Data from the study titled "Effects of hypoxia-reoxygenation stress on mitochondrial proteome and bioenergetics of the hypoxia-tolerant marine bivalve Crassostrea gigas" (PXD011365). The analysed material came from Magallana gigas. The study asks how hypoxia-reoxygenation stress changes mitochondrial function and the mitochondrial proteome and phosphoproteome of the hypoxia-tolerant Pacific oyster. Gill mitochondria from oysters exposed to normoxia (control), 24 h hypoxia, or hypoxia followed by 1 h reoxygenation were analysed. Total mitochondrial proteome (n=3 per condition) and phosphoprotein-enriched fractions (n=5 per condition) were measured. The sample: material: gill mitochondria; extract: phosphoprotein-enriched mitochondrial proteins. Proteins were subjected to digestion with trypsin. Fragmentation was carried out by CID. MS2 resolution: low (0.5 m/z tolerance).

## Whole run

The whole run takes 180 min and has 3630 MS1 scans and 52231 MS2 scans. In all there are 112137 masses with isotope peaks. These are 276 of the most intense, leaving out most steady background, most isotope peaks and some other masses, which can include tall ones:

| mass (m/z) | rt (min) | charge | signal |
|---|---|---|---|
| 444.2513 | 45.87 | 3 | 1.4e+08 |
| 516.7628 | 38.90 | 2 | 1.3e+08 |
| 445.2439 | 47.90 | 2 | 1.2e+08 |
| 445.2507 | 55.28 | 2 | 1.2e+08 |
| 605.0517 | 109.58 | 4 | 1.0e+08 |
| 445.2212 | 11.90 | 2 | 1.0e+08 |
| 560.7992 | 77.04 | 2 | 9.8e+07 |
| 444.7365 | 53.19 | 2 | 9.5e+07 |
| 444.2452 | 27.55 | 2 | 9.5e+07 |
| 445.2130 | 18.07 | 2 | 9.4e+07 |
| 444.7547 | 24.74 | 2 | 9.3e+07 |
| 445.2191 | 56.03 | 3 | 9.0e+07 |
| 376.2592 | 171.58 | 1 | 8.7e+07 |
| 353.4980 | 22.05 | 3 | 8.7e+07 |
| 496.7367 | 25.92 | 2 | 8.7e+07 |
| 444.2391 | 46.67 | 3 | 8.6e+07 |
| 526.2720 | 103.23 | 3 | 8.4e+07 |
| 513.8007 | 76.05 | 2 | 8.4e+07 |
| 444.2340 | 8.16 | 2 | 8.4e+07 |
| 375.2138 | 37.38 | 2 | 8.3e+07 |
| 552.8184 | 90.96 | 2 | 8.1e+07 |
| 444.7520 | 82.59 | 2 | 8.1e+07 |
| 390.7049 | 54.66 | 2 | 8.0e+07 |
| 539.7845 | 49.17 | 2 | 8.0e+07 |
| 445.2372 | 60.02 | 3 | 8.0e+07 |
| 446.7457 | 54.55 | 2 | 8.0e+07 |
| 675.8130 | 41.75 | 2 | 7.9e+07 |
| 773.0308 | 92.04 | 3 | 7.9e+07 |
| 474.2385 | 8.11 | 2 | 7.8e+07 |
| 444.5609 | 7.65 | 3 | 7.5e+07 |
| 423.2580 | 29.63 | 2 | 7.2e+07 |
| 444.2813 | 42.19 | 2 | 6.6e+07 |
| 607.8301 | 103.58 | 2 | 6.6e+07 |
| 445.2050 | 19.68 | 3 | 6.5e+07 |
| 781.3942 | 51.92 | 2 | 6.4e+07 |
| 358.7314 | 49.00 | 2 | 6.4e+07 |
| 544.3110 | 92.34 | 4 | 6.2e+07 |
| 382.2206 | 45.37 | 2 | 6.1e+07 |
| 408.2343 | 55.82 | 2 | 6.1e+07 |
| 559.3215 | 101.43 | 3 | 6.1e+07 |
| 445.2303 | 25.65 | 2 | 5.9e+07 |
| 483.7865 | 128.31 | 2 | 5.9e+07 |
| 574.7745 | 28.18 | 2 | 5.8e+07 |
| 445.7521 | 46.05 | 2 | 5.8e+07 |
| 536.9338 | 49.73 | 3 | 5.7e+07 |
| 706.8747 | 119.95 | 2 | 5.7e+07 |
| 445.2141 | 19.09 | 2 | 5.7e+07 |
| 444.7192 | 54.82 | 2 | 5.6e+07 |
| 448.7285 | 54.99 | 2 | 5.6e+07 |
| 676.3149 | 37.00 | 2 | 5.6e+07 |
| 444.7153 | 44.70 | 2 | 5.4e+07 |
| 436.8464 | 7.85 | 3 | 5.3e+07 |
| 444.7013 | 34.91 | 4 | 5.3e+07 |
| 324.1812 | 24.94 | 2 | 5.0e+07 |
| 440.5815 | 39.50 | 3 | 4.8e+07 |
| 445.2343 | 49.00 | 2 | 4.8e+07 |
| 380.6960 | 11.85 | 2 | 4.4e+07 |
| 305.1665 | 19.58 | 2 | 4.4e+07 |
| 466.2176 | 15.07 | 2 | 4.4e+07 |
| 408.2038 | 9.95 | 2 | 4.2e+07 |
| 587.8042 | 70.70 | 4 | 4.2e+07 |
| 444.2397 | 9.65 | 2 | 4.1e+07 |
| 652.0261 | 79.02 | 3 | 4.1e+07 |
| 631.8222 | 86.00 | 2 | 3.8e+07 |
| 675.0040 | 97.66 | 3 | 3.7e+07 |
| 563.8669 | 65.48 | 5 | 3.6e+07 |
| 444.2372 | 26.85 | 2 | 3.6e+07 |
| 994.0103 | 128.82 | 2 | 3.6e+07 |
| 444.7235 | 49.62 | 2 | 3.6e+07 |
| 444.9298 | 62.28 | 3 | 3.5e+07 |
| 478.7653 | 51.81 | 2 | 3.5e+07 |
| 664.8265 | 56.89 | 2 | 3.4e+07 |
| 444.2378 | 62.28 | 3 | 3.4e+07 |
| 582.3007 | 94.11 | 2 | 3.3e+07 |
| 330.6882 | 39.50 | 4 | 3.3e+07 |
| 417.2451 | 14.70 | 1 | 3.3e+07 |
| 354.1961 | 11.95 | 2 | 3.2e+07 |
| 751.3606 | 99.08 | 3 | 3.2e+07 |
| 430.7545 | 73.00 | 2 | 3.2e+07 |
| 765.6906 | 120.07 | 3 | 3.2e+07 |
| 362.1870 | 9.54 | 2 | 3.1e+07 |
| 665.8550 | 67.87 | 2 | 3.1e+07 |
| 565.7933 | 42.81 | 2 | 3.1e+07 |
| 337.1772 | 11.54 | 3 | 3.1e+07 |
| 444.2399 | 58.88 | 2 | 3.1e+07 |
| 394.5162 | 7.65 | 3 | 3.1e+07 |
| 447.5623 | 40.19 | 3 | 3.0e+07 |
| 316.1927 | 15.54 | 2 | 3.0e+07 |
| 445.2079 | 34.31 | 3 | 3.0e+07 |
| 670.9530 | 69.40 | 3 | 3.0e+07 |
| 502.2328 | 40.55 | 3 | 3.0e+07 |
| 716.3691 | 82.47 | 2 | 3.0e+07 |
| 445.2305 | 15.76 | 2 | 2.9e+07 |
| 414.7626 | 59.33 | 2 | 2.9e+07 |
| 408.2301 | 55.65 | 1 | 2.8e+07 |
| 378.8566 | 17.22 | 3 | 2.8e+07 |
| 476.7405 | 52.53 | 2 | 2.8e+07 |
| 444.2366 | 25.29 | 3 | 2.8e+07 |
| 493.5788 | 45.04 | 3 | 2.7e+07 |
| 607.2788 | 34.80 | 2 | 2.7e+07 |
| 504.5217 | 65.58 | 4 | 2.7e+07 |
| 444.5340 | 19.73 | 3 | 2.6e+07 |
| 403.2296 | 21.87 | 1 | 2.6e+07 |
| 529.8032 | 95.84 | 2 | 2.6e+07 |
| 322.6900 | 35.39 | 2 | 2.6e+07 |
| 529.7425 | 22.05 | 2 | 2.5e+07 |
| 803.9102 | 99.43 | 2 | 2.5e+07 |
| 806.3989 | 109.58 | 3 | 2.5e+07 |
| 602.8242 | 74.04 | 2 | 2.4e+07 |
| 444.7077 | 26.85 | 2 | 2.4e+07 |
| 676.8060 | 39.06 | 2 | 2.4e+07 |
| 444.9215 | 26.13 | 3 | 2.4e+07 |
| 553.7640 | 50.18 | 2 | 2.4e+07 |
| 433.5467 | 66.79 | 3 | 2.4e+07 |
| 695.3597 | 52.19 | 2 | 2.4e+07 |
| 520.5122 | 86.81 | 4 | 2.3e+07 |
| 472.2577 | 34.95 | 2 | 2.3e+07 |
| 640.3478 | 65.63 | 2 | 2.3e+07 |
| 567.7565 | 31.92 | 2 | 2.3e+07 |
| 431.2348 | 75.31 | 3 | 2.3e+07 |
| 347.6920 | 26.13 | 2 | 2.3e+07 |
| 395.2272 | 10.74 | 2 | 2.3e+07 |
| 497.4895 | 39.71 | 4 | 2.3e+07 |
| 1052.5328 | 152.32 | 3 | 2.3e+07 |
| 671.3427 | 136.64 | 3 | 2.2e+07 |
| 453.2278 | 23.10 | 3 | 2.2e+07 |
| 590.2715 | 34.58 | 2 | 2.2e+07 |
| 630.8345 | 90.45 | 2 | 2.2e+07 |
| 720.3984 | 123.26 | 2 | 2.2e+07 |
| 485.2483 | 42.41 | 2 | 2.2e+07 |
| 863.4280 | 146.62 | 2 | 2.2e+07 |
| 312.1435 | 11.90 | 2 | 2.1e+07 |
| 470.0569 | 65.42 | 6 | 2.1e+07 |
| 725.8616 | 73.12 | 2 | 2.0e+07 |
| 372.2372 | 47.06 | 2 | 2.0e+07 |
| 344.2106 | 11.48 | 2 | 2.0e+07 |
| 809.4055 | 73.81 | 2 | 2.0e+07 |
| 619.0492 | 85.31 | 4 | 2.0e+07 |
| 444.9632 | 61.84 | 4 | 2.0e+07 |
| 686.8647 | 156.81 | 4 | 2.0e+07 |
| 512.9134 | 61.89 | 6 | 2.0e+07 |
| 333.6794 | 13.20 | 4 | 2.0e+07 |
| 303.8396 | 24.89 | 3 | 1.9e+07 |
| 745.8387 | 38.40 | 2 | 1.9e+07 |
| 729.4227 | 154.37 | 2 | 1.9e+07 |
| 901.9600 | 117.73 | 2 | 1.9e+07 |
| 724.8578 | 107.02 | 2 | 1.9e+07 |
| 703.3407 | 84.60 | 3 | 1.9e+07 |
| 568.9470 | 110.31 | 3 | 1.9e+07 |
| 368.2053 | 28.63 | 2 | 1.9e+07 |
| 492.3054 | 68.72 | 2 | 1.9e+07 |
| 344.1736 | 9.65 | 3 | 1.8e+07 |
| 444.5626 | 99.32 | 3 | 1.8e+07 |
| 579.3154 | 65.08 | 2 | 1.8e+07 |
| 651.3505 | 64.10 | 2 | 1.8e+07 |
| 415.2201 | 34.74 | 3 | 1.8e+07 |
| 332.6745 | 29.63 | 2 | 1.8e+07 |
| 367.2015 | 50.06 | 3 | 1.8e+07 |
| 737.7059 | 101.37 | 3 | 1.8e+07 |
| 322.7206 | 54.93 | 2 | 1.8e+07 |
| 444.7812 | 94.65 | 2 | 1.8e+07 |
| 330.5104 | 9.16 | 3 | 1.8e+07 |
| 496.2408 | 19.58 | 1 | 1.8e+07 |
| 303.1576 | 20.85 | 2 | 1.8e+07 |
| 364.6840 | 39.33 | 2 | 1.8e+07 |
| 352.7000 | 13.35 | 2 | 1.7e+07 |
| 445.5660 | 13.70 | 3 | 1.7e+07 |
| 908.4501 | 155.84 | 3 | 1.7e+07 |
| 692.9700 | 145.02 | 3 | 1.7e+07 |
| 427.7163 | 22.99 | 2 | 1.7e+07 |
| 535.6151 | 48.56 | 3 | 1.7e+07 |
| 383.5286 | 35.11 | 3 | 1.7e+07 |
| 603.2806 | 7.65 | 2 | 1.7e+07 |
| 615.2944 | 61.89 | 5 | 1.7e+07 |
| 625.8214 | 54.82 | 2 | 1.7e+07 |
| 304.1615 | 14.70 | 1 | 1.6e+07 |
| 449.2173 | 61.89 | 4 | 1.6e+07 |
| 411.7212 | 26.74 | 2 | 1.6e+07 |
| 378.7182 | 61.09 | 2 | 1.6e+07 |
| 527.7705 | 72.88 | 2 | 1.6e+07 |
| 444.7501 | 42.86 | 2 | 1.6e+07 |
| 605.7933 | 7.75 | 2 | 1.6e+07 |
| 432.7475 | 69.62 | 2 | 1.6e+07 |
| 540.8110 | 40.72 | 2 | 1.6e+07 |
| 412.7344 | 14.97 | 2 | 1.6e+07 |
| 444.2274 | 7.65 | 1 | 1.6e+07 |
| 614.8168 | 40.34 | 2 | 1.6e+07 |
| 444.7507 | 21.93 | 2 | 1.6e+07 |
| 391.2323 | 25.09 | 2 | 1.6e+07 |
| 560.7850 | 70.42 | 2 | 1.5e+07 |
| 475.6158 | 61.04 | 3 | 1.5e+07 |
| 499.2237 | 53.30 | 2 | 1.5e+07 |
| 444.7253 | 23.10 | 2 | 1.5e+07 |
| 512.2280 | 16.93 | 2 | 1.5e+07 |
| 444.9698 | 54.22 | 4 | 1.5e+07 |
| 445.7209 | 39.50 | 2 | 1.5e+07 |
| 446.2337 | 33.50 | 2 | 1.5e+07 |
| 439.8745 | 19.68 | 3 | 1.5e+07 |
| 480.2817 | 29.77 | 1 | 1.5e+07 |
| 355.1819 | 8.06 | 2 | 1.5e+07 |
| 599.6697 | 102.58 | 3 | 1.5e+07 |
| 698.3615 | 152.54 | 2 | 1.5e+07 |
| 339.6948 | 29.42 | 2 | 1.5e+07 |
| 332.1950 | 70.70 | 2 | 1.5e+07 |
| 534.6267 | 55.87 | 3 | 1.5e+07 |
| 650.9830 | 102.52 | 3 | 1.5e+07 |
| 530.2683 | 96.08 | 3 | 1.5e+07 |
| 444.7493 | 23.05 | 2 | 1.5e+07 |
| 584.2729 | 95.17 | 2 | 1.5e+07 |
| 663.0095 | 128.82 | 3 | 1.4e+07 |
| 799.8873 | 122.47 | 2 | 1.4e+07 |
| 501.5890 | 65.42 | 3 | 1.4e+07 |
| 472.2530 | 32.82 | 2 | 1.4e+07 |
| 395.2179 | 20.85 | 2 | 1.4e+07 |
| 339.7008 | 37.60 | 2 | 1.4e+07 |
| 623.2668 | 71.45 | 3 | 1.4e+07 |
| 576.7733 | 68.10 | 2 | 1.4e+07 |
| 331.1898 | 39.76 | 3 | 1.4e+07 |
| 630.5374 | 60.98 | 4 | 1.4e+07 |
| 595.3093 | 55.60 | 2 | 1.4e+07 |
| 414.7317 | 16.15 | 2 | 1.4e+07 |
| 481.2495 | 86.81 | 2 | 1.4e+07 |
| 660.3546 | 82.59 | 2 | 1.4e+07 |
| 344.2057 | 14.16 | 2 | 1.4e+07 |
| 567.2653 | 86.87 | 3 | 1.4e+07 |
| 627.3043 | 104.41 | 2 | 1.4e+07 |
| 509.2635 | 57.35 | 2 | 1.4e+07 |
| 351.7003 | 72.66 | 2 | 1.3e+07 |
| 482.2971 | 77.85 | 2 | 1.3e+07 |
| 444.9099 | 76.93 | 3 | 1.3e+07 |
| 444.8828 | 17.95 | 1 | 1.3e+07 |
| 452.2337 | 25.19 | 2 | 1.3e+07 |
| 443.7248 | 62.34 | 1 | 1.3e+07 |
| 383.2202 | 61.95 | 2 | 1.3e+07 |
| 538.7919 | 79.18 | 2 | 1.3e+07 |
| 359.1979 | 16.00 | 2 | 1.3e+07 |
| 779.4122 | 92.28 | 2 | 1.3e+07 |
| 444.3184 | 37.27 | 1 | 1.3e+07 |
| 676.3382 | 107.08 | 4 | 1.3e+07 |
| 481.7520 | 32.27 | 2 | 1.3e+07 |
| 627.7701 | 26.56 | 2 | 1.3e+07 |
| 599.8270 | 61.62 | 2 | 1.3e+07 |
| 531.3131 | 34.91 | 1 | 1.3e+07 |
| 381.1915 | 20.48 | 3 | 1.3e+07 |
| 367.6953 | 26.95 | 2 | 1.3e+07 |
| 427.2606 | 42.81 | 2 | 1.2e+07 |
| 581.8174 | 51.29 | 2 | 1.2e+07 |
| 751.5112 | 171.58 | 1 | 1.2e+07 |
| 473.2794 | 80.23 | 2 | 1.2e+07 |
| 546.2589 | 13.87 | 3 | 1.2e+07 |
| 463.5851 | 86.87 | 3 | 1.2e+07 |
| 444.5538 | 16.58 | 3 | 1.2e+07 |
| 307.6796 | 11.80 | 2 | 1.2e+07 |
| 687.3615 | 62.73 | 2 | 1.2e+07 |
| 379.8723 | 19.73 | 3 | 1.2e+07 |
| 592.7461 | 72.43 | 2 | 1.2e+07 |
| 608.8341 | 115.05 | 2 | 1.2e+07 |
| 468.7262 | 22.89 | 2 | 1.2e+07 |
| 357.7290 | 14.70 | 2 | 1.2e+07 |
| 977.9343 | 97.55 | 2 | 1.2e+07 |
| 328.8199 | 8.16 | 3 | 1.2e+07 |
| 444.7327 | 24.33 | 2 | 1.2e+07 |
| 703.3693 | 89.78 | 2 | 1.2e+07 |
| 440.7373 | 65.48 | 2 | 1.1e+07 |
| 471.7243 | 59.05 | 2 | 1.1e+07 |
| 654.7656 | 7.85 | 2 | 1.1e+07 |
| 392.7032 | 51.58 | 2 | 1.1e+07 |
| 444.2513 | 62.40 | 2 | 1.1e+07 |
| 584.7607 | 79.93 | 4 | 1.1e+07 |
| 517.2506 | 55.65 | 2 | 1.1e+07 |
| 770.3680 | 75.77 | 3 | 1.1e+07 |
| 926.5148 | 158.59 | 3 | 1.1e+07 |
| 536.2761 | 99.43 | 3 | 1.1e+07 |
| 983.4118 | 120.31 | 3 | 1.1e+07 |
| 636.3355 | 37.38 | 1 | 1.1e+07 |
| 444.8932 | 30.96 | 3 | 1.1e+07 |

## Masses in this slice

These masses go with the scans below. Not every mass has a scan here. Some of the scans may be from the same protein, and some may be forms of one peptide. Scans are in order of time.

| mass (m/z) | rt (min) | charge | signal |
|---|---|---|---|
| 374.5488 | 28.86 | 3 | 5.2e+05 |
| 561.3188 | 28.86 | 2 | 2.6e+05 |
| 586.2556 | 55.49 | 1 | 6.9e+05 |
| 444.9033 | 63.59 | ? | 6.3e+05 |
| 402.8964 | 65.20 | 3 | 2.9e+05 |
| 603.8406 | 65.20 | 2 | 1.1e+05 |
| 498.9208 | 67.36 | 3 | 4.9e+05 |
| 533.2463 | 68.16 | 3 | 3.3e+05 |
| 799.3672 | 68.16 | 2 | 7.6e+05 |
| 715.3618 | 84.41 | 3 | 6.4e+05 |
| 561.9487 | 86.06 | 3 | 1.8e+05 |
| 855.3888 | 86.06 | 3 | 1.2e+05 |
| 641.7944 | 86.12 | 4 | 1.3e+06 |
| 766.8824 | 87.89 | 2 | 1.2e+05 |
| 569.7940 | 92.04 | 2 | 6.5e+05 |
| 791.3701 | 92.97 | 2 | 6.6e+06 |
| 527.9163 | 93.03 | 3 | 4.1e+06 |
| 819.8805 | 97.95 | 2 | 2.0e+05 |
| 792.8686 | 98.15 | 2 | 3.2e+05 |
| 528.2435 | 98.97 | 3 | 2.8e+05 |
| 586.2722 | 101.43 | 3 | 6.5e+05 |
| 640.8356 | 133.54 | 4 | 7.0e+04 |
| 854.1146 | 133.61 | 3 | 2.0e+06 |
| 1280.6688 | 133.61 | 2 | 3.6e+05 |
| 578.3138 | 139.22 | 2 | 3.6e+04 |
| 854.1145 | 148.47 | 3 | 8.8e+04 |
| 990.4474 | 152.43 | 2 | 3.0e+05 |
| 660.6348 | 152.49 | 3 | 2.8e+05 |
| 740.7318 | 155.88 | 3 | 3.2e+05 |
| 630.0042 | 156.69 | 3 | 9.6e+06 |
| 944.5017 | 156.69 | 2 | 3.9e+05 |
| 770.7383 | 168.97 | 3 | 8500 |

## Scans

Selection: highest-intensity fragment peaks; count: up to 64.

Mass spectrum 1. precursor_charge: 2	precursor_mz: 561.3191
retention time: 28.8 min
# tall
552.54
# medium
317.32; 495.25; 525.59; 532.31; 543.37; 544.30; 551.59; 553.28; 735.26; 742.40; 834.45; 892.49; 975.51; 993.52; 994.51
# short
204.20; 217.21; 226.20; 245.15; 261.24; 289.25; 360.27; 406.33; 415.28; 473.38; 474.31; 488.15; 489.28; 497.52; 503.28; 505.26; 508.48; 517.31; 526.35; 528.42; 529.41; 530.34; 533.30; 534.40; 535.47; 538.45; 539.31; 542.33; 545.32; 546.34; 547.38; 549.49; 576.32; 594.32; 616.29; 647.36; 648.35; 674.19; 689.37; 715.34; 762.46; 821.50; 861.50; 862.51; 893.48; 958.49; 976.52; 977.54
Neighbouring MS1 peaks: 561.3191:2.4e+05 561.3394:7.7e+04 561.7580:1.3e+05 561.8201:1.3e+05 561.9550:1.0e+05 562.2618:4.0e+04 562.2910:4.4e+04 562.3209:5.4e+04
Proposed sequence: KTAFQSVVNK
Reliability: 99%
Peak identities: 261.24 y2, 360.27 y3, 546.34 y5, 821.50 y7, 892.49 y8, 993.52 y9, 576.32 b5, 762.46 b7, 861.50 b8, 975.51 b9, 958.49 b9-NH3, 552.54 prec-H2O^2+, 553.28 prec-NH3^2+, 547.38 y5 isotope, 893.48 y8 isotope, 994.51 y9 isotope

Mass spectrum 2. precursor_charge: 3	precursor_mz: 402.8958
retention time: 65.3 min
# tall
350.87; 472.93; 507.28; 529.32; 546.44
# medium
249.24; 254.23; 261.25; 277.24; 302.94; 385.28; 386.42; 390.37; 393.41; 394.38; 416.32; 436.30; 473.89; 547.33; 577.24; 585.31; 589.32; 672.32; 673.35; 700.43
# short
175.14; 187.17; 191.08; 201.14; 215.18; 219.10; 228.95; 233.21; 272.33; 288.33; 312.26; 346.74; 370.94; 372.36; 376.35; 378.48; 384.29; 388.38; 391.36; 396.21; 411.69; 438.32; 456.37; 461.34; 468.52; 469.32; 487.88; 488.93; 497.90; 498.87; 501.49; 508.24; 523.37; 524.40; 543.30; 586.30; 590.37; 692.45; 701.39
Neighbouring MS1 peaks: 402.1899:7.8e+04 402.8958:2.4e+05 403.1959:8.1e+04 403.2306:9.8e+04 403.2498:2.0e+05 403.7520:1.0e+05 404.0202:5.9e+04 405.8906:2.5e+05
Proposed sequence: HANIAPFAIPR
Reliability: 99%
Peak identities: 175.14 y1, 272.33 y2, 385.28 y3, 456.37 y4, 700.43 y6, 350.87 y6^2+, 436.30 b4, 507.28 b5, 302.94 b6^2+, 376.35 b7^2+, 191.08 b2-H2O, 254.23 b5^2+ or y2-H2O, 508.24 b5 isotope, 701.39 y6 isotope

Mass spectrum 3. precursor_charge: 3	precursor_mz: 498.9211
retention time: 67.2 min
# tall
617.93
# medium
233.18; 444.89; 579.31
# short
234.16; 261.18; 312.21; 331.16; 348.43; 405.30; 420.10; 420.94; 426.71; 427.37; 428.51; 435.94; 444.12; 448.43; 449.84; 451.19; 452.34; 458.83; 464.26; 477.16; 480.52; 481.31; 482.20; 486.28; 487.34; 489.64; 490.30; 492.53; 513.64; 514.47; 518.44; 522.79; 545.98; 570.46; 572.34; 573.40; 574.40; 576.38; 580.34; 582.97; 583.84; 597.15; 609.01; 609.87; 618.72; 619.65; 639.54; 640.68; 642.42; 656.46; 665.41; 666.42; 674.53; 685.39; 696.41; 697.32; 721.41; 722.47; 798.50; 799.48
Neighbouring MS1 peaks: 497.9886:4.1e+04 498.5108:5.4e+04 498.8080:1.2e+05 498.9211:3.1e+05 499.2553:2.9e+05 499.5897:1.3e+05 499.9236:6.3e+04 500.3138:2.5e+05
Proposed sequence: FLSGHNPYQLYR
Reliability: 99%
Peak identities: 451.19 y3, 579.31 y4, 545.98 y8^2+, 574.40 y9^2+, 617.93 y10^2+, 674.53 y11^2+, 261.18 b2, 458.83 b8^2+, 522.79 b9^2+, 233.18 a2, 452.34 y3 isotope, 580.34 y4 isotope

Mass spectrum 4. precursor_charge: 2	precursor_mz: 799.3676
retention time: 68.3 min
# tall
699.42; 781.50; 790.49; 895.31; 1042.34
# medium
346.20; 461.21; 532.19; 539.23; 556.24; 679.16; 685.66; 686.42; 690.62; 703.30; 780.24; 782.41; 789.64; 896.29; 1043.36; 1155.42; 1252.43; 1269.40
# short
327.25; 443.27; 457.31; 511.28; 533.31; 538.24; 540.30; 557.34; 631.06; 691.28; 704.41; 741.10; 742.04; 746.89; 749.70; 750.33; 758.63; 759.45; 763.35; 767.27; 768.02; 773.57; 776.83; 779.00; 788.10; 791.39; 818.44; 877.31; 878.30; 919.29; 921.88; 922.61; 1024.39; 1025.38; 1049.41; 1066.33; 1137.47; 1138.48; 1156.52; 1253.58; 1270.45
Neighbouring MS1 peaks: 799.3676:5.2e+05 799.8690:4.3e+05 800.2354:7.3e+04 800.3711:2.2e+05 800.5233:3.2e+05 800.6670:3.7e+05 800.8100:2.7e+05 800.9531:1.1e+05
Proposed sequence: VTQNLFDTM(ox)ADNGR
Reliability: 99%
Peak identities: 346.20 y3, 461.21 y4, 532.19 y5, 679.16 y6, 780.24 y7, 895.31 y8, 1042.34 y9, 1155.42 y10, 1269.40 y11, 699.42 y12^2+, 749.70 y13^2+, 443.27 b4, 556.24 b5, 703.30 b6, 818.44 b7, 919.29 b8, 1066.33 b9, 1252.43 b11, 877.31 y8-H2O, 1024.39 y9-H2O, 1138.48 y10-NH3, 538.24 b5-H2O, 539.23 b5-NH3, 1049.41 b9-NH3, 790.49 prec-H2O^2+, 533.31 y5 isotope, 540.30 b5-NH3 isotope, 557.34 b5 isotope, 704.41 b6 isotope, 896.29 y8 isotope, 1043.36 y9 isotope, 1156.52 y10 isotope, 1253.58 b11 isotope, 1270.45 y11 isotope

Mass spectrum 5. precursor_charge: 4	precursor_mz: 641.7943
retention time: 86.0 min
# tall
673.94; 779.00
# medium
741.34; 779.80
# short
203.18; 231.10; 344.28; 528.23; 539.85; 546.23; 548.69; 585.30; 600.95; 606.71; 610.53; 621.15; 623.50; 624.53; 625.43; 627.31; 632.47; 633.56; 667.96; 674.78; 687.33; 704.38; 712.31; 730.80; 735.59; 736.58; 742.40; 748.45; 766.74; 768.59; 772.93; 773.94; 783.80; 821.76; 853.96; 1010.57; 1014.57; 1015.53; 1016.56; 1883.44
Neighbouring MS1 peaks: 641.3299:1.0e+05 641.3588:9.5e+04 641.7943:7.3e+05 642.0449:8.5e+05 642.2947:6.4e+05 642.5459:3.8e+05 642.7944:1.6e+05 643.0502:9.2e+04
Proposed sequence: TEISDPSEHSFDHEGQFYTIPK
Reliability: 99%
Peak identities: 610.53 y10^2+, 779.00 y20^3+, 821.76 y21^3+, 231.10 b2, 546.23 b5, 528.23 b5-H2O, 203.18 a2, 741.34 y12^2+ or y19^3+

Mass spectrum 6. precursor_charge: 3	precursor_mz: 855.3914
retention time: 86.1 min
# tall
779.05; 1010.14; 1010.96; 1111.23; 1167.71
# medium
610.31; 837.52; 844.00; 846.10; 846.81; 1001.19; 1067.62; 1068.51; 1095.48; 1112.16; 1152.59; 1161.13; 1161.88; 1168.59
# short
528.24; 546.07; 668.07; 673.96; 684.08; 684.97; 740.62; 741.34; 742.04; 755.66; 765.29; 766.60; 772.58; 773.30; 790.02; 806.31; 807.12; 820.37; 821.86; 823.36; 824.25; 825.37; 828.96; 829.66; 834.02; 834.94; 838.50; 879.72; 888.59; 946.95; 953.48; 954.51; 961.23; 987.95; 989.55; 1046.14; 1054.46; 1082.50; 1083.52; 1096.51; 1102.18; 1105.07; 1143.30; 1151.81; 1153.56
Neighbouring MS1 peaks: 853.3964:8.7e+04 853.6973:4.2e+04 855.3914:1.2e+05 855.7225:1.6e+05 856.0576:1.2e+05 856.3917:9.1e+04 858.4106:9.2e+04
Proposed sequence: TEISDPSEHSFDHEGQFYTIPK
Reliability: 99%
Peak identities: 953.48 y8, 1082.50 y9, 610.31 y10^2+, 1010.14 y17^2+, 1067.62 y18^2+, 1111.23 y19^2+, 1167.71 y20^2+, 779.05 y20^3+, 742.04 b13^2+, 834.94 b15^2+, 1161.13 b20^2+, 1001.19 y17-H2O^2+, 528.24 b5-H2O, 1095.48 b19-H2O^2+, 741.34 y12^2+ or y19^3+, 954.51 y8 isotope

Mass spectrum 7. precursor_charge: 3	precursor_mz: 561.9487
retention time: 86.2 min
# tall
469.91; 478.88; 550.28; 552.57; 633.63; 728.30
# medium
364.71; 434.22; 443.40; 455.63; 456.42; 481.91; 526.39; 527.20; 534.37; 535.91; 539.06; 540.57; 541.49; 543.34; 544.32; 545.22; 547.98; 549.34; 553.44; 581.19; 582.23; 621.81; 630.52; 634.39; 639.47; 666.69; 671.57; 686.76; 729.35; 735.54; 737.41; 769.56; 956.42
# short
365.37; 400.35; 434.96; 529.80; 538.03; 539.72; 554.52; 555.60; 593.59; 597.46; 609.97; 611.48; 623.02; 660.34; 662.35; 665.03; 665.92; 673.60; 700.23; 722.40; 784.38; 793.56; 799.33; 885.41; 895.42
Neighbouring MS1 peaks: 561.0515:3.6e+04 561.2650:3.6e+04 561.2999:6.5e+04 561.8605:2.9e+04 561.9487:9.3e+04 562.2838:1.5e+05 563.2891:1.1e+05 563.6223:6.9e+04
Proposed sequence: KLEIDANTAFDQYR
Reliability: 99%
Peak identities: 581.19 y4, 728.30 y5, 364.71 y5^2+, 799.33 y6, 400.35 y6^2+, 543.34 y9^2+, 784.38 b7, 885.41 b8, 443.40 b8^2+, 956.42 b9, 478.88 b9^2+, 552.57 b10^2+, 609.97 b11^2+, 469.91 b9-H2O^2+, 582.23 y4 isotope, 729.35 y5 isotope

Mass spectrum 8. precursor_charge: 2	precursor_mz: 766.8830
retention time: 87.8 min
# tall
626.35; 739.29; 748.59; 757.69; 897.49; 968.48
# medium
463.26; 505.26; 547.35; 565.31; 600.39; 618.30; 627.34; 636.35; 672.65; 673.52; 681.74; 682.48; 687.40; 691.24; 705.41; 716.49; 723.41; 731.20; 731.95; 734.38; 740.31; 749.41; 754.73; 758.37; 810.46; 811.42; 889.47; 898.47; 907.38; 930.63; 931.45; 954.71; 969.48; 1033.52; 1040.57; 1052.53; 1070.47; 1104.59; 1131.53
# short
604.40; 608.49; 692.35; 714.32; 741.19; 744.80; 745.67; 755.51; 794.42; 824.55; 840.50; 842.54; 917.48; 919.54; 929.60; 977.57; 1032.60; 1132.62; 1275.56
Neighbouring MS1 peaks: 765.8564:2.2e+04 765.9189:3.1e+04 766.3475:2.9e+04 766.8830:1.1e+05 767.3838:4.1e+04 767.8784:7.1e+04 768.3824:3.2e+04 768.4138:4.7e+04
Proposed sequence: GLSGSYASALYSAASK
Reliability: 99%
Peak identities: 463.26 y5, 626.35 y6, 739.29 y7, 810.46 y8, 897.49 y9, 968.48 y10, 1131.53 y11, 1275.56 y13, 565.31 b6, 636.35 b7, 723.41 b8, 794.42 b9, 907.38 b10, 1070.47 b11, 618.30 b7-H2O, 889.47 b10-H2O, 1052.53 b11-H2O, 757.69 prec-H2O^2+, 627.34 y6 isotope, 740.31 y7 isotope, 811.42 y8 isotope, 898.47 y9 isotope, 969.48 y10 isotope, 1132.62 y11 isotope

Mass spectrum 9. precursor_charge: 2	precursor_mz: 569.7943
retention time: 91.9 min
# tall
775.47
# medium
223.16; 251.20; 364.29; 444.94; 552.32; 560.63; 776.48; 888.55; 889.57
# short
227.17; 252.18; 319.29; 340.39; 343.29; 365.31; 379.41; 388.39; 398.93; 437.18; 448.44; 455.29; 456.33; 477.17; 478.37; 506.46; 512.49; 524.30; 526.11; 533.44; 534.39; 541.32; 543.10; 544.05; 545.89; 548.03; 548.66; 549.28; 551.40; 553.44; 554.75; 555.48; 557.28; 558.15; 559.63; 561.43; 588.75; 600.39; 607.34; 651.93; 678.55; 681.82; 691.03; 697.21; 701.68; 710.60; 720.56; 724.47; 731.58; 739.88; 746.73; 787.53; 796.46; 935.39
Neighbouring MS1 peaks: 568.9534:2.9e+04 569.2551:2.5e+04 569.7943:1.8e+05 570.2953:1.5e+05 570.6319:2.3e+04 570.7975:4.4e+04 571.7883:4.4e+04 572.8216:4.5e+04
Proposed sequence: SYLPTELMGK
Reliability: 99%
Peak identities: 448.44 y4, 678.55 y6, 775.47 y7, 888.55 y8, 444.94 y8^2+, 251.20 b2, 364.29 b3, 935.39 b8, 223.16 a2, 534.39 a5, 560.63 prec-H2O^2+, 365.31 b3 isotope, 776.48 y7 isotope, 889.57 y8 isotope

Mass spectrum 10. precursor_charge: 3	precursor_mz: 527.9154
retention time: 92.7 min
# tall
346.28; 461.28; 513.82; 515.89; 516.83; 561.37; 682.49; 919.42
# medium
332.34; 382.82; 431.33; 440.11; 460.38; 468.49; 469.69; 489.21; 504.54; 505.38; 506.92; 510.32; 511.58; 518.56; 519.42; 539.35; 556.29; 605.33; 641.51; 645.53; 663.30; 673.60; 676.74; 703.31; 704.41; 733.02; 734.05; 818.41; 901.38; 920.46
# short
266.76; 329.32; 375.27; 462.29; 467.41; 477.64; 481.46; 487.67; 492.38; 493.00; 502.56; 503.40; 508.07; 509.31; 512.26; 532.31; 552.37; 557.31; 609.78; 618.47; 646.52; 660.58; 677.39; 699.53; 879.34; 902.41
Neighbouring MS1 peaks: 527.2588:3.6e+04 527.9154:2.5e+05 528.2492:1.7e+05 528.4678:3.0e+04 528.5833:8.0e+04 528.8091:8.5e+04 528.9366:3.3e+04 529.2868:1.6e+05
Against scan 4, this peptide measures about 16.00 Da lighter. The peaks in common include scan 4's b5, b6, b7, b8, y3, y4 and y5. Shifted by that mass: that scan's y6 to 663.30, y8 to 879.34.
Proposed sequence: VTQNLFDTMADNGR
Reliability: 99%
Peak identities: 346.28 y3, 461.28 y4, 532.31 y5, 266.76 y5^2+, 663.30 y6, 332.34 y6^2+, 382.82 y7^2+, 879.34 y8, 440.11 y8^2+, 513.82 y9^2+, 329.32 b3, 556.29 b5, 703.31 b6, 818.41 b7, 919.42 b8, 460.38 b8^2+, 561.37 b10^2+, 682.49 y12-H2O^2+, 516.83 b9-H2O^2+, 552.37 b10-H2O^2+, 609.78 b11-H2O^2+, 462.29 y4 isotope, 557.31 b5 isotope, 920.46 b8 isotope

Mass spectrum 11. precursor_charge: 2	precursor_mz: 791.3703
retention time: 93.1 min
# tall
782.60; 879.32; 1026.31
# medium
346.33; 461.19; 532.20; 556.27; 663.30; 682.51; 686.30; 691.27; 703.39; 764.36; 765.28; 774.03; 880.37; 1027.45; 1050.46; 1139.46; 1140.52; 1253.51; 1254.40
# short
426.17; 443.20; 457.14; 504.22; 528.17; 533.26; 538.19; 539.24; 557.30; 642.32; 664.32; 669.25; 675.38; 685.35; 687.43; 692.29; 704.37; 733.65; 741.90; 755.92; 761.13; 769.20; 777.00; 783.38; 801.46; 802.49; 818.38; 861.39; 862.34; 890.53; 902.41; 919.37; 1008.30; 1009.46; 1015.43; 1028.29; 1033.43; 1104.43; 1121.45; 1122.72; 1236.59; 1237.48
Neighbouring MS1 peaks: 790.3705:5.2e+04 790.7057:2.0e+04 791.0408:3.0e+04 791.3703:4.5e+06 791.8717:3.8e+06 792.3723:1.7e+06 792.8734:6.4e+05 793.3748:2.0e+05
The same neutral mass as scan 10, at another charge and at about the same time. Shared peaks include that scan's b6, b7, b8, y3, y4, y5, y6 and y8.
Proposed sequence: VTQNLFDTMADNGR
Reliability: 99%
Peak identities: 346.33 y3, 461.19 y4, 532.20 y5, 663.30 y6, 764.36 y7, 879.32 y8, 1026.31 y9, 1139.46 y10, 1253.51 y11, 691.27 y12^2+, 741.90 y13^2+, 556.27 b5, 703.39 b6, 818.38 b7, 919.37 b8, 1050.46 b9, 1121.45 b10, 1236.59 b11, 861.39 y8-H2O, 862.34 y8-NH3, 1008.30 y9-H2O, 1009.46 y9-NH3, 682.51 y12-H2O^2+, 426.17 b4-NH3, 538.19 b5-H2O, 539.24 b5-NH3, 685.35 b6-H2O, 686.30 b6-NH3, 801.46 b7-NH3, 902.41 b8-NH3, 1033.43 b9-NH3, 1104.43 b10-NH3, 675.38 a6, 782.60 prec-H2O^2+, 533.26 y5 isotope, 557.30 b5 isotope, 664.32 y6 isotope, 687.43 b6-NH3 isotope, 704.37 b6 isotope, 765.28 y7 isotope, 880.37 y8 isotope, 1027.45 y9 isotope, 1140.52 y10 isotope, 1237.48 b11 isotope, 1254.40 y11 isotope

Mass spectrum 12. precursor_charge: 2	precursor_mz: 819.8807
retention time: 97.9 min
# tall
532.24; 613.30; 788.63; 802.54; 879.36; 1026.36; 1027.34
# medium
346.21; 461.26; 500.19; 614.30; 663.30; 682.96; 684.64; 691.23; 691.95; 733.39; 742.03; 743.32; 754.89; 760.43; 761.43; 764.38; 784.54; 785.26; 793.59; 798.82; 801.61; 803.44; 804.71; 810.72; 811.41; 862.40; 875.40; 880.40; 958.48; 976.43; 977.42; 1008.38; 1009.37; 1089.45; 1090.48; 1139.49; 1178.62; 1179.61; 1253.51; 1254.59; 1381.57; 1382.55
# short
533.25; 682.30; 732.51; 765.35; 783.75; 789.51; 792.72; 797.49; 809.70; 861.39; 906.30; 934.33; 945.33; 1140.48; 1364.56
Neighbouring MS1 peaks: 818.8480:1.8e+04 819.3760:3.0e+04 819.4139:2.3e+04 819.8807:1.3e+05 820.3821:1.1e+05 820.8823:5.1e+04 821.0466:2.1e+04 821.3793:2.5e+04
Against scan 11, the neutral mass is about 57.02 Da heavier. The peaks in common include that scan's y5, y6, y7, y8, y9, y10, y11 and y13^2+. Moved by the same mass: scan 11's b5 to 613.30, b6 to 760.43, b7 to 875.40, b8 to 976.43, b10 to 1178.62.
Proposed sequence: (cam)-VTQNLFDTMADNGR
Reliability: 70%
Lower-ranked matches: something else 30%
Peak identities: 346.21 y3, 461.26 y4, 532.24 y5, 663.30 y6, 764.38 y7, 879.36 y8, 1026.36 y9, 1139.49 y10, 1253.51 y11, 1381.57 y12, 742.03 y13^2+, 500.19 b4, 613.30 b5, 760.43 b6, 875.40 b7, 976.43 b8, 1178.62 b10, 1008.38 y9-H2O, 1009.37 y9-NH3, 1364.56 y12-NH3, 743.32 b6-NH3, 958.48 b8-H2O, 1089.45 b9-H2O, 810.72 prec-H2O^2+, 533.25 y5 isotope, 614.30 b5 isotope, 761.43 b6 isotope, 765.35 y7 isotope, 880.40 y8 isotope, 977.42 b8 isotope, 1027.34 y9 isotope, 1140.48 y10 isotope, 1179.61 b10 isotope, 1254.59 y11 isotope, 1382.55 y12 isotope

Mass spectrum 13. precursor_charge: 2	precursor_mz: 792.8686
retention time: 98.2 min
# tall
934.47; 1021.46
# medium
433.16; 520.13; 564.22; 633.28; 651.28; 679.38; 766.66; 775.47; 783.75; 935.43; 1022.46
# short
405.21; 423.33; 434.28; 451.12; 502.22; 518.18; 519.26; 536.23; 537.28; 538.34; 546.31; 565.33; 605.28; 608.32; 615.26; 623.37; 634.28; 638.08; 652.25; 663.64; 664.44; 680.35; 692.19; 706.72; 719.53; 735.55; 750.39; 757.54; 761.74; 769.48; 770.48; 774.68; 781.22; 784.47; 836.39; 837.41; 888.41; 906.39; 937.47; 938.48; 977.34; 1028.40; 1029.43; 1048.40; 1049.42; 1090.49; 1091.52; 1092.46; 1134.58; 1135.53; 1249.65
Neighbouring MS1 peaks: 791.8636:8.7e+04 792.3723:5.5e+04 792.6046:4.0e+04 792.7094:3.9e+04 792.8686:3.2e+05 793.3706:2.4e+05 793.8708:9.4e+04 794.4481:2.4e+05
Proposed sequence: N(deam)GYDLSPSAAANFTR
Reliability: 98%
Peak identities: 423.33 y3, 537.28 y4, 608.32 y5, 679.38 y6, 750.39 y7, 934.47 y9, 1021.46 y10, 1134.58 y11, 1249.65 y12, 451.12 b4, 564.22 b5, 651.28 b6, 906.39 b9, 977.34 b10, 1048.40 b11, 405.21 y3-H2O, 519.26 y4-H2O, 433.16 b4-H2O, 546.31 b5-H2O, 633.28 b6-H2O, 888.41 b9-H2O, 536.23 a5, 783.75 prec-H2O^2+, 434.28 b4-H2O isotope, 538.34 y4 isotope, 565.33 b5 isotope, 652.25 b6 isotope, 680.35 y6 isotope, 935.43 y9 isotope, 1022.46 y10 isotope, 1049.42 b11 isotope, 1135.53 y11 isotope

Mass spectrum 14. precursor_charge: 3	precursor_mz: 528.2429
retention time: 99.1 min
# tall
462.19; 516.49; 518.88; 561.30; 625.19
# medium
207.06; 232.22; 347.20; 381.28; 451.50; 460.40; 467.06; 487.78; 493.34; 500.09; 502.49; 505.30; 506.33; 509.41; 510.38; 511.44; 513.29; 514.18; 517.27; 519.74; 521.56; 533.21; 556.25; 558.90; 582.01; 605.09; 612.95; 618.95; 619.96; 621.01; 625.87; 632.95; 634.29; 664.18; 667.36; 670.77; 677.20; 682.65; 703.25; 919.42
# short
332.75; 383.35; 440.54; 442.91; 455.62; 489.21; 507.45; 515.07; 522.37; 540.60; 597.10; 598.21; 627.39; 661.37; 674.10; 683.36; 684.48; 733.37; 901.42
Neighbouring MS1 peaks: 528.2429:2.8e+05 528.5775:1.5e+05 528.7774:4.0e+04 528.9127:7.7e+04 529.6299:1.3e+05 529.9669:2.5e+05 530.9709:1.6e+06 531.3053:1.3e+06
Relative to scan 10, the neutral mass is about 0.98 Da heavier. Shared peaks include that scan's b5, b8, b8^2+, b10^2+, y6^2+ and y9^2+.
Proposed sequence: VTQNLFDTMADN(deam)GR
Reliability: 98%
Peak identities: 232.22 y2, 347.20 y3, 462.19 y4, 533.21 y5, 664.18 y6, 332.75 y6^2+, 383.35 y7^2+, 514.18 y9^2+, 556.25 b5, 919.42 b8, 460.40 b8^2+, 561.30 b10^2+, 733.37 y13-H2O^2+, 901.42 b8-H2O, 618.95 b11^2+ or y11-H2O^2+

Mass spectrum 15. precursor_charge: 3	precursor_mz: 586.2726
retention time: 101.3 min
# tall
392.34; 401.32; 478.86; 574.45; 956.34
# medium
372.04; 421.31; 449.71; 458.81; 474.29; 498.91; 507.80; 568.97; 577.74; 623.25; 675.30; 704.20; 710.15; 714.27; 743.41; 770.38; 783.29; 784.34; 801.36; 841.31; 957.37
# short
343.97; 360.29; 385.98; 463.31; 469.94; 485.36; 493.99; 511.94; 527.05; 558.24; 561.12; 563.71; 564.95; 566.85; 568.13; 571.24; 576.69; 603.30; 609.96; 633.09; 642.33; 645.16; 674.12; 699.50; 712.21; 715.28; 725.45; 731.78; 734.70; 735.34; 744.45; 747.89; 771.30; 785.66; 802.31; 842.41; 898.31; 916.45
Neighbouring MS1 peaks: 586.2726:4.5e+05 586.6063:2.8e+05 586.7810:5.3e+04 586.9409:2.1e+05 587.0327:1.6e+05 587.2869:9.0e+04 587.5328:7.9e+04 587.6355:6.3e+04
Proposed sequence: (cam)-FRDFFADPTENANR
Reliability: 55%
Lower-ranked matches: FRD(cam)FFADPTENANR 10%; something else 35%
Same sequence; the site is what is uncertain.
Peak identities, taking the likeliest candidate: 360.29 y3, 474.29 y4, 603.30 y5, 704.20 y6, 801.36 y7, 401.32 y7^2+, 916.45 y8, 458.81 y8^2+, 568.13 y10^2+, 623.25 b4, 770.38 b5, 841.31 b6, 421.31 b6^2+, 956.34 b7, 478.86 b7^2+, 577.74 b9^2+, 642.33 b10^2+, 699.50 b11^2+, 392.34 y7-H2O^2+, 568.97 b9-H2O^2+, 771.30 b5 isotope, 802.31 y7 isotope, 842.41 b6 isotope, 957.37 b7 isotope

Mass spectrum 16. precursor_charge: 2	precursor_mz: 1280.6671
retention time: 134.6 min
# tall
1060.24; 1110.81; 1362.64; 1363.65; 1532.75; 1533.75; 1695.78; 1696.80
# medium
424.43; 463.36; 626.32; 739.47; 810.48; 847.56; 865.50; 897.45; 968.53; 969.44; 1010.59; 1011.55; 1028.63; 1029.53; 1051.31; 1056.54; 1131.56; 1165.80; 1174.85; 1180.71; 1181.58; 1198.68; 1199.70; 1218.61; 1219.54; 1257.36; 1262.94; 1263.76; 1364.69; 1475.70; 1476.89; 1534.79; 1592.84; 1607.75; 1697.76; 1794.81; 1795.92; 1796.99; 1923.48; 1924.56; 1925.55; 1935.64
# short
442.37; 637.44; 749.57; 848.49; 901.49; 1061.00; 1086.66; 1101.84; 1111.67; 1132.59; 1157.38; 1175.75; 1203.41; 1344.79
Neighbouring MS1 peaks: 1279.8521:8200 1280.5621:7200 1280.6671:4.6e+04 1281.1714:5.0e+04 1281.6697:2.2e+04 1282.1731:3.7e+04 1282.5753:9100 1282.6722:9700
Against scan 8, the neutral mass is about 1027.57 Da heavier. Shared peaks include scan 8's y5, y6, y7, y8, y9, y10 and y11. Shifted by that mass: scan 8's b6 to 1592.84 (b15 here).
Proposed sequence: LVQTPVQVYGLSGSYASALYSAASK
Reliability: 99%
Peak identities: 463.36 y5, 626.32 y6, 739.47 y7, 810.48 y8, 897.45 y9, 968.53 y10, 1131.56 y11, 1218.61 y12, 1362.64 y14, 1475.70 y15, 1532.75 y16, 1695.78 y17, 1794.81 y18, 1060.24 y21^2+, 1110.81 y22^2+, 1174.85 y23^2+, 442.37 b4, 865.50 b8, 1028.63 b9, 1198.68 b11, 1592.84 b15, 847.56 b8-H2O, 1010.59 b9-H2O, 1180.71 b11-H2O, 1181.58 b11-NH3, 1029.53 b9 isotope, 1132.59 y11 isotope, 1199.70 b11 isotope, 1219.54 y12 isotope, 1363.65 y14 isotope, 1476.89 y15 isotope, 1533.75 y16 isotope, 1696.80 y17 isotope, 1795.92 y18 isotope

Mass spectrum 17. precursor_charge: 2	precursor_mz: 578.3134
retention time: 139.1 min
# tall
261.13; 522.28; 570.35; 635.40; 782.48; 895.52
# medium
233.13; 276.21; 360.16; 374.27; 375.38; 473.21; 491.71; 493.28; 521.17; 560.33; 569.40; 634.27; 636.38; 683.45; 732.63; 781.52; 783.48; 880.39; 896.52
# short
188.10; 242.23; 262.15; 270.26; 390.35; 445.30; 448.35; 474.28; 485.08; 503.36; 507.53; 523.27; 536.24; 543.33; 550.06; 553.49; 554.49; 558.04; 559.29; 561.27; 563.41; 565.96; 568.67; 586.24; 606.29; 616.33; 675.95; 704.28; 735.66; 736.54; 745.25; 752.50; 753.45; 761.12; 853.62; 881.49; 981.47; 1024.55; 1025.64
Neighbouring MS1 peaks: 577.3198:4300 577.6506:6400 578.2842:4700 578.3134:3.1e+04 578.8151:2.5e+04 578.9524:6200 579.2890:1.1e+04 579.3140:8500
Proposed sequence: MELFLFVTR
Reliability: 99%
Peak identities: 276.21 y2, 522.28 y4, 635.40 y5, 782.48 y6, 895.52 y7, 448.35 y7^2+, 1024.55 y8, 261.13 b2, 374.27 b3, 521.17 b4, 634.27 b5, 781.52 b6, 880.39 b7, 981.47 b8, 503.36 b4-H2O, 616.33 b5-H2O, 233.13 a2, 493.28 a4, 606.29 a5, 753.45 a6, 569.40 prec-H2O^2+, 523.27 y4 isotope, 636.38 y5 isotope, 783.48 y6 isotope, 881.49 b7 isotope, 896.52 y7 isotope, 1025.64 y8 isotope

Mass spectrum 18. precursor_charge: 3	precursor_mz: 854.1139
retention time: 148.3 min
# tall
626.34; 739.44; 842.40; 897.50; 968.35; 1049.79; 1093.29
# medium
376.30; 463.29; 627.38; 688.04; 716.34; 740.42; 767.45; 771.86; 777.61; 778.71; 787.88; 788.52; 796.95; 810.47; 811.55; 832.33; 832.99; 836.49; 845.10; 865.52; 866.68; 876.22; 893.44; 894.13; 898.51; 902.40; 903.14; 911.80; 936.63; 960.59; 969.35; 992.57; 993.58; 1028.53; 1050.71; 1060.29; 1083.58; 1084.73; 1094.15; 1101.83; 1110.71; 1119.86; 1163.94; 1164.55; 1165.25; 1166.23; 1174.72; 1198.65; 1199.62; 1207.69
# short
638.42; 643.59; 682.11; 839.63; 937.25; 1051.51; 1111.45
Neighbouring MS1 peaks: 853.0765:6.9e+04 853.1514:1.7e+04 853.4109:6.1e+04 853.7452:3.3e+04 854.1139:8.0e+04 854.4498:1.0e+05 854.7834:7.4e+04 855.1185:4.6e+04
Same neutral mass as scan 16, at another charge, but 14 min later. Recurring here: scan 16's y5, y6, y7, y8, y9, y21^2+, y22^2+ and y23^2+.
Proposed sequence: LVQTPVQVYGLSGSYASALYSAASK
Reliability: 99%
Peak identities: 376.30 y4, 463.29 y5, 626.34 y6, 739.44 y7, 810.47 y8, 897.50 y9, 682.11 y14^2+, 1060.29 y21^2+, 1110.71 y22^2+, 1174.72 y23^2+, 865.52 b8, 1028.53 b9, 1198.65 b11, 643.59 b12^2+, 796.95 b15^2+, 876.22 b17^2+, 1049.79 b20^2+, 1093.29 b21^2+, 1207.69 b24^2+, 787.88 b15-H2O^2+, 638.42 b6 or y13^2+, 968.35 b19^2+ or y10, 627.38 y6 isotope, 740.42 y7 isotope, 811.55 y8 isotope, 898.51 y9 isotope

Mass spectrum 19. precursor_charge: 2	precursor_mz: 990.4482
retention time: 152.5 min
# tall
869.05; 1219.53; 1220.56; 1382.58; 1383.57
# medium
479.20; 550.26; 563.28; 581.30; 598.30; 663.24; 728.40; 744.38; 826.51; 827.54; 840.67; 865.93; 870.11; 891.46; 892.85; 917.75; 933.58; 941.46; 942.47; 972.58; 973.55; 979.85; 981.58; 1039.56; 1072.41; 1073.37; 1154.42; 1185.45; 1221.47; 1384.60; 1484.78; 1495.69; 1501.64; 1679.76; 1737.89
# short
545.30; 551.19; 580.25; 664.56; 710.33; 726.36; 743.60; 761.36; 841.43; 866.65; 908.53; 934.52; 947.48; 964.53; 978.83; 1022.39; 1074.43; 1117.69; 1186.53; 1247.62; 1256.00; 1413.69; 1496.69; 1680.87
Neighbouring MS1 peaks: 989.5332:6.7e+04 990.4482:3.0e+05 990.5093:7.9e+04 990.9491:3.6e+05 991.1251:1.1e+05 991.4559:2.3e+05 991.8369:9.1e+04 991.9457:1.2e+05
Proposed sequence: NEGPSLYFMDYLASMNK
Reliability: 99%
Peak identities: 479.20 y4, 550.26 y5, 663.24 y6, 826.51 y7, 941.46 y8, 1072.41 y9, 1219.53 y10, 1382.58 y11, 1495.69 y12, 1679.76 y14, 840.67 y14^2+, 869.05 y15^2+, 933.58 y16^2+, 598.30 b6, 761.36 b7, 908.53 b8, 1039.56 b9, 1154.42 b10, 1501.64 b13, 580.25 b6-H2O, 581.30 b6-NH3, 744.38 b7-NH3, 891.46 b8-NH3, 1022.39 b9-NH3, 981.58 prec-H2O^2+, 551.19 y5 isotope, 827.54 y7 isotope, 942.47 y8 isotope, 1073.37 y9 isotope, 1220.56 y10 isotope, 1383.57 y11 isotope, 1496.69 y12 isotope, 1680.87 y14 isotope

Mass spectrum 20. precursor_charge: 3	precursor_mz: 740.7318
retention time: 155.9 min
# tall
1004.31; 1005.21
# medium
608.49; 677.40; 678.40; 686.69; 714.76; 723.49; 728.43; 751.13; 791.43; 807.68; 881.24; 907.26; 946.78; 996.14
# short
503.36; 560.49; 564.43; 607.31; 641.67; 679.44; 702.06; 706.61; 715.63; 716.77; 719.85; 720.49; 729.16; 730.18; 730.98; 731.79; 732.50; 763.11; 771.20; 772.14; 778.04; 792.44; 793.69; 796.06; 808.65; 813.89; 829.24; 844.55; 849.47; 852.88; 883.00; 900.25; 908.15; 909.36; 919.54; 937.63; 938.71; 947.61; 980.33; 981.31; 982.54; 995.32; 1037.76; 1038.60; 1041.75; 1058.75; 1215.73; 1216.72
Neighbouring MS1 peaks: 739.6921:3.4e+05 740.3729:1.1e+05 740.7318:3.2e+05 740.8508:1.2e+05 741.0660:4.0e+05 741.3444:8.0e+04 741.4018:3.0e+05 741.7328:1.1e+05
Proposed sequence: NVDMFLERPITIINGVFNK
Reliability: 99%
Peak identities: 791.43 y7, 686.69 y12^2+, 751.13 y13^2+, 807.68 y14^2+, 881.24 y15^2+, 946.78 y16^2+, 1004.31 y17^2+, 607.31 b5, 772.14 b13^2+, 829.24 b14^2+, 907.26 b16^2+, 677.40 y12-H2O^2+, 503.36 y9^2+ or b8^2+, 608.49 y11^2+ or b10^2+

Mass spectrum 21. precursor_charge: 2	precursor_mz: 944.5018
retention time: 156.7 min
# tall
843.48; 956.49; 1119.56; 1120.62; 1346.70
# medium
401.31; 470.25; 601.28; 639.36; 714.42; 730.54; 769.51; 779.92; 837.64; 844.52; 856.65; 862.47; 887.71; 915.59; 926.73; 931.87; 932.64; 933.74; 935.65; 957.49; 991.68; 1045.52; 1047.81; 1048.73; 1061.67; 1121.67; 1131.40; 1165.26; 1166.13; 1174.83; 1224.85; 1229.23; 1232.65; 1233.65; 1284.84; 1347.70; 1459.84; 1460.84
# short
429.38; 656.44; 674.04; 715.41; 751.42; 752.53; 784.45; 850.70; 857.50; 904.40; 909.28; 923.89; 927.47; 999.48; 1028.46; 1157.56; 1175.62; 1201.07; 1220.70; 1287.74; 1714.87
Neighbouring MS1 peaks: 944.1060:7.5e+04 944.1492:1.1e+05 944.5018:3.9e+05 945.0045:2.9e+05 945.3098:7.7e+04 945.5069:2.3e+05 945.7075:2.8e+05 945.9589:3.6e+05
Proposed sequence: LTDVINLYLELMSAHR
Reliability: 99%
Peak identities: 470.25 y4, 601.28 y5, 714.42 y6, 843.48 y7, 956.49 y8, 1119.56 y9, 1232.65 y10, 1346.70 y11, 674.04 y11^2+, 1459.84 y12, 730.54 y12^2+, 779.92 y13^2+, 837.64 y14^2+, 429.38 b4, 656.44 b6, 769.51 b7, 932.64 b8, 1045.52 b9, 1287.74 b11, 639.36 b6-NH3, 751.42 b7-H2O, 752.53 b7-NH3, 915.59 b8-NH3, 1028.46 b9-NH3, 1157.56 b10-NH3, 401.31 a4, 935.65 prec-H2O^2+, 715.41 y6 isotope, 844.52 y7 isotope, 933.74 b8 isotope, 957.49 y8 isotope, 1120.62 y9 isotope, 1233.65 y10 isotope, 1347.70 y11 isotope, 1460.84 y12 isotope

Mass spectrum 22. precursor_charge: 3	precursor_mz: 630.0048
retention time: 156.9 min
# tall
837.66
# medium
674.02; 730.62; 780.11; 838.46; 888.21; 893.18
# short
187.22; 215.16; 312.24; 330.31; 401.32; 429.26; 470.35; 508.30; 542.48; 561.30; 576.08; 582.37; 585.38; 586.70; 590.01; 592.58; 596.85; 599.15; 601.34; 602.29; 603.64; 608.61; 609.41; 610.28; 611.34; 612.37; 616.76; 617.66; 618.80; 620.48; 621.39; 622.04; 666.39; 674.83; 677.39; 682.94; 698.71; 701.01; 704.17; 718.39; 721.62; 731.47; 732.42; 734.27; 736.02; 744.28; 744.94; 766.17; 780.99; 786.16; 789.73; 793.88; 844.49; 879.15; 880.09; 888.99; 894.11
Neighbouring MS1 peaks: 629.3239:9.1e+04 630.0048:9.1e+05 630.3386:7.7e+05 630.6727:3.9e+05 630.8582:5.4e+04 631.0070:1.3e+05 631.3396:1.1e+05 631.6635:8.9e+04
Same neutral mass as scan 21, in a different charge state and at about the same time. Recurring here: scan 21's b4, y4, y5, y11^2+, y12^2+ and y14^2+.
Proposed sequence: LTDVINLYLELMSAHR
Reliability: 99%
Peak identities: 470.35 y4, 601.34 y5, 674.02 y11^2+, 730.62 y12^2+, 837.66 y14^2+, 888.21 y15^2+, 215.16 b2, 429.26 b4, 780.11 y13^2+ or b14-H2O^2+

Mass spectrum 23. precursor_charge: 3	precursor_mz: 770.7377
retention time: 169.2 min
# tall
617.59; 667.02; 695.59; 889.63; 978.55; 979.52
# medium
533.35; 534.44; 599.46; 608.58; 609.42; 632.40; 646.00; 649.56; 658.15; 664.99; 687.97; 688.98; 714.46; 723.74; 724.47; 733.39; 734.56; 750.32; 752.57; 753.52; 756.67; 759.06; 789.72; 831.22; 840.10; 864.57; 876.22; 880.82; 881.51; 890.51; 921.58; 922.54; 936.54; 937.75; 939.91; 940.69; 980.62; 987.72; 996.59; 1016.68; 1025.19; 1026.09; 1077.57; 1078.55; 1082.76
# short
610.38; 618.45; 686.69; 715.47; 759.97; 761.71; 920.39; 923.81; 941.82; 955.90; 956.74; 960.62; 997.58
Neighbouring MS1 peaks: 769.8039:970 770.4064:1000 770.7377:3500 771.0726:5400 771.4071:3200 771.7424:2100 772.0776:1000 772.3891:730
Proposed sequence: LHLQTEVDPSLVGGMTVTIGDK
Reliability: 99%
Peak identities: 533.35 y5, 632.40 y6, 864.57 y8, 921.58 y9, 978.55 y10, 1077.57 y11, 687.97 y14^2+, 936.54 b8, 617.59 b11^2+, 667.02 b12^2+, 695.59 b13^2+, 789.72 b15^2+, 840.10 b16^2+, 889.63 b17^2+, 996.59 b19^2+, 1025.19 b20^2+, 1082.76 b21^2+, 608.58 b11-H2O^2+, 658.15 b12-H2O^2+, 534.44 y5 isotope, 922.54 y9 isotope, 979.52 y10 isotope, 1078.55 y11 isotope

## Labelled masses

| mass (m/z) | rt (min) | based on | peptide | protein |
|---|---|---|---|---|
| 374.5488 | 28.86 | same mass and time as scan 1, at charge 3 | KTAFQSVVNK | Oligomycin sensitivity conferral protein (A0A8W8J504) |
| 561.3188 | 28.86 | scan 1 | KTAFQSVVNK | Oligomycin sensitivity conferral protein (A0A8W8J504) |
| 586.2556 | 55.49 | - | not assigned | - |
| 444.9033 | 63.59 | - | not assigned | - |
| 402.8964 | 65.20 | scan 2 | HANIAPFAIPR | Cytochrome P450 2C3 (K1Q661) |
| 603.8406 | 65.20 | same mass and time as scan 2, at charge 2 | HANIAPFAIPR | Cytochrome P450 2C3 (K1Q661) |
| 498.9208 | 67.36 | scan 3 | FLSGHNPYQLYR | Small ribosomal subunit protein mS29 (A0A8W8I0Q6) |
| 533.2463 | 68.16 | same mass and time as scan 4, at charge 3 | VTQNLFDTM(ox)ADNGR | Oligomycin sensitivity conferral protein (A0A8W8J504) |
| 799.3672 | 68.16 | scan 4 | VTQNLFDTM(ox)ADNGR | Oligomycin sensitivity conferral protein (A0A8W8J504) |
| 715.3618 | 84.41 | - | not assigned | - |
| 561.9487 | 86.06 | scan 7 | KLEIDANTAFDQYR | F-actin-capping protein subunit beta (A0A8W8KF29) |
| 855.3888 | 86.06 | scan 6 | TEISDPSEHSFDHEGQFYTIPK | Small ribosomal subunit protein mS29 (A0A8W8I0Q6) |
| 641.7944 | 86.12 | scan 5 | TEISDPSEHSFDHEGQFYTIPK | Small ribosomal subunit protein mS29 (A0A8W8I0Q6) |
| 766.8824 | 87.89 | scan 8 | GLSGSYASALYSAASK | Oligomycin sensitivity conferral protein (A0A8W8J504) |
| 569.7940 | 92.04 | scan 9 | SYLPTELMGK | Small ribosomal subunit protein mS29 (A0A8W8I0Q6) |
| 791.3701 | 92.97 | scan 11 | VTQNLFDTMADNGR | Oligomycin sensitivity conferral protein (A0A8W8J504) |
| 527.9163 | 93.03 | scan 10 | VTQNLFDTMADNGR | Oligomycin sensitivity conferral protein (A0A8W8J504) |
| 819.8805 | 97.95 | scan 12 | (cam)-VTQNLFDTMADNGR (uncertain) | Oligomycin sensitivity conferral protein (A0A8W8J504), if the peptide is right |
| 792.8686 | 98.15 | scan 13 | N(deam)GYDLSPSAAANFTR | Proteasome subunit beta (K1PDC6) |
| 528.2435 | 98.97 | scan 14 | VTQNLFDTMADN(deam)GR | Oligomycin sensitivity conferral protein (A0A8W8J504) |
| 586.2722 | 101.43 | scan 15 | (cam)-FRDFFADPTENANR (uncertain) | Oligomycin sensitivity conferral protein (A0A8W8J504), if the peptide is right |
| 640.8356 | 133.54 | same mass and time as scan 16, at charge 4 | LVQTPVQVYGLSGSYASALYSAASK | Oligomycin sensitivity conferral protein (A0A8W8J504) |
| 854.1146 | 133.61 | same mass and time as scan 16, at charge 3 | LVQTPVQVYGLSGSYASALYSAASK | Oligomycin sensitivity conferral protein (A0A8W8J504) |
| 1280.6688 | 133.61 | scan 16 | LVQTPVQVYGLSGSYASALYSAASK | Oligomycin sensitivity conferral protein (A0A8W8J504) |
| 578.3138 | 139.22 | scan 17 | MELFLFVTR | Cytochrome P450 2C3 (K1Q661) |
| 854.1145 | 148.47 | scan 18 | LVQTPVQVYGLSGSYASALYSAASK | Oligomycin sensitivity conferral protein (A0A8W8J504) |
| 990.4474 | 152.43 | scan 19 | NEGPSLYFMDYLASMNK | Proteasome subunit beta (K1PDC6) |
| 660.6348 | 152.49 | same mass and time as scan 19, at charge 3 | NEGPSLYFMDYLASMNK | Proteasome subunit beta (K1PDC6) |
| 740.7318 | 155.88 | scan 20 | NVDMFLERPITIINGVFNK | Cytochrome P450 2C3 (K1Q661) |
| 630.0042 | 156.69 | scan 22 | LTDVINLYLELMSAHR | Oligomycin sensitivity conferral protein (A0A8W8J504) |
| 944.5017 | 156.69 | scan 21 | LTDVINLYLELMSAHR | Oligomycin sensitivity conferral protein (A0A8W8J504) |
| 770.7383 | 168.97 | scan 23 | LHLQTEVDPSLVGGMTVTIGDK | Oligomycin sensitivity conferral protein (A0A8W8J504) |

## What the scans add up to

- Scans 1, 4, 8, 10, 11, 14, 16, 18, 21, 22 and 23: 6 peptides of Oligomycin sensitivity conferral protein (A0A8W8J504, Magallana gigas). These scans cover residues 22-46, 85-94, 100-113, 117-132 and 167-188 of its 210 residues. Scans 12 and 15 may belong here too.
- Scans 2, 17 and 20: 3 peptides of Cytochrome P450 2C3 (CGI_10028309, K1Q661, Magallana gigas). These scans cover residues 86-104, 348-358 and 435-443 of its 481 residues.
- Scans 3, 5, 6 and 9: 3 peptides of Small ribosomal subunit protein mS29 (A0A8W8I0Q6, Magallana gigas). These scans cover residues 41-62, 313-322 and 373-384 of its 389 residues.
- Scans 13 and 19: 2 peptides of Proteasome subunit beta (CGI_10003170, K1PDC6, Magallana gigas). These scans cover residues 71-85 and 110-126 of its 208 residues.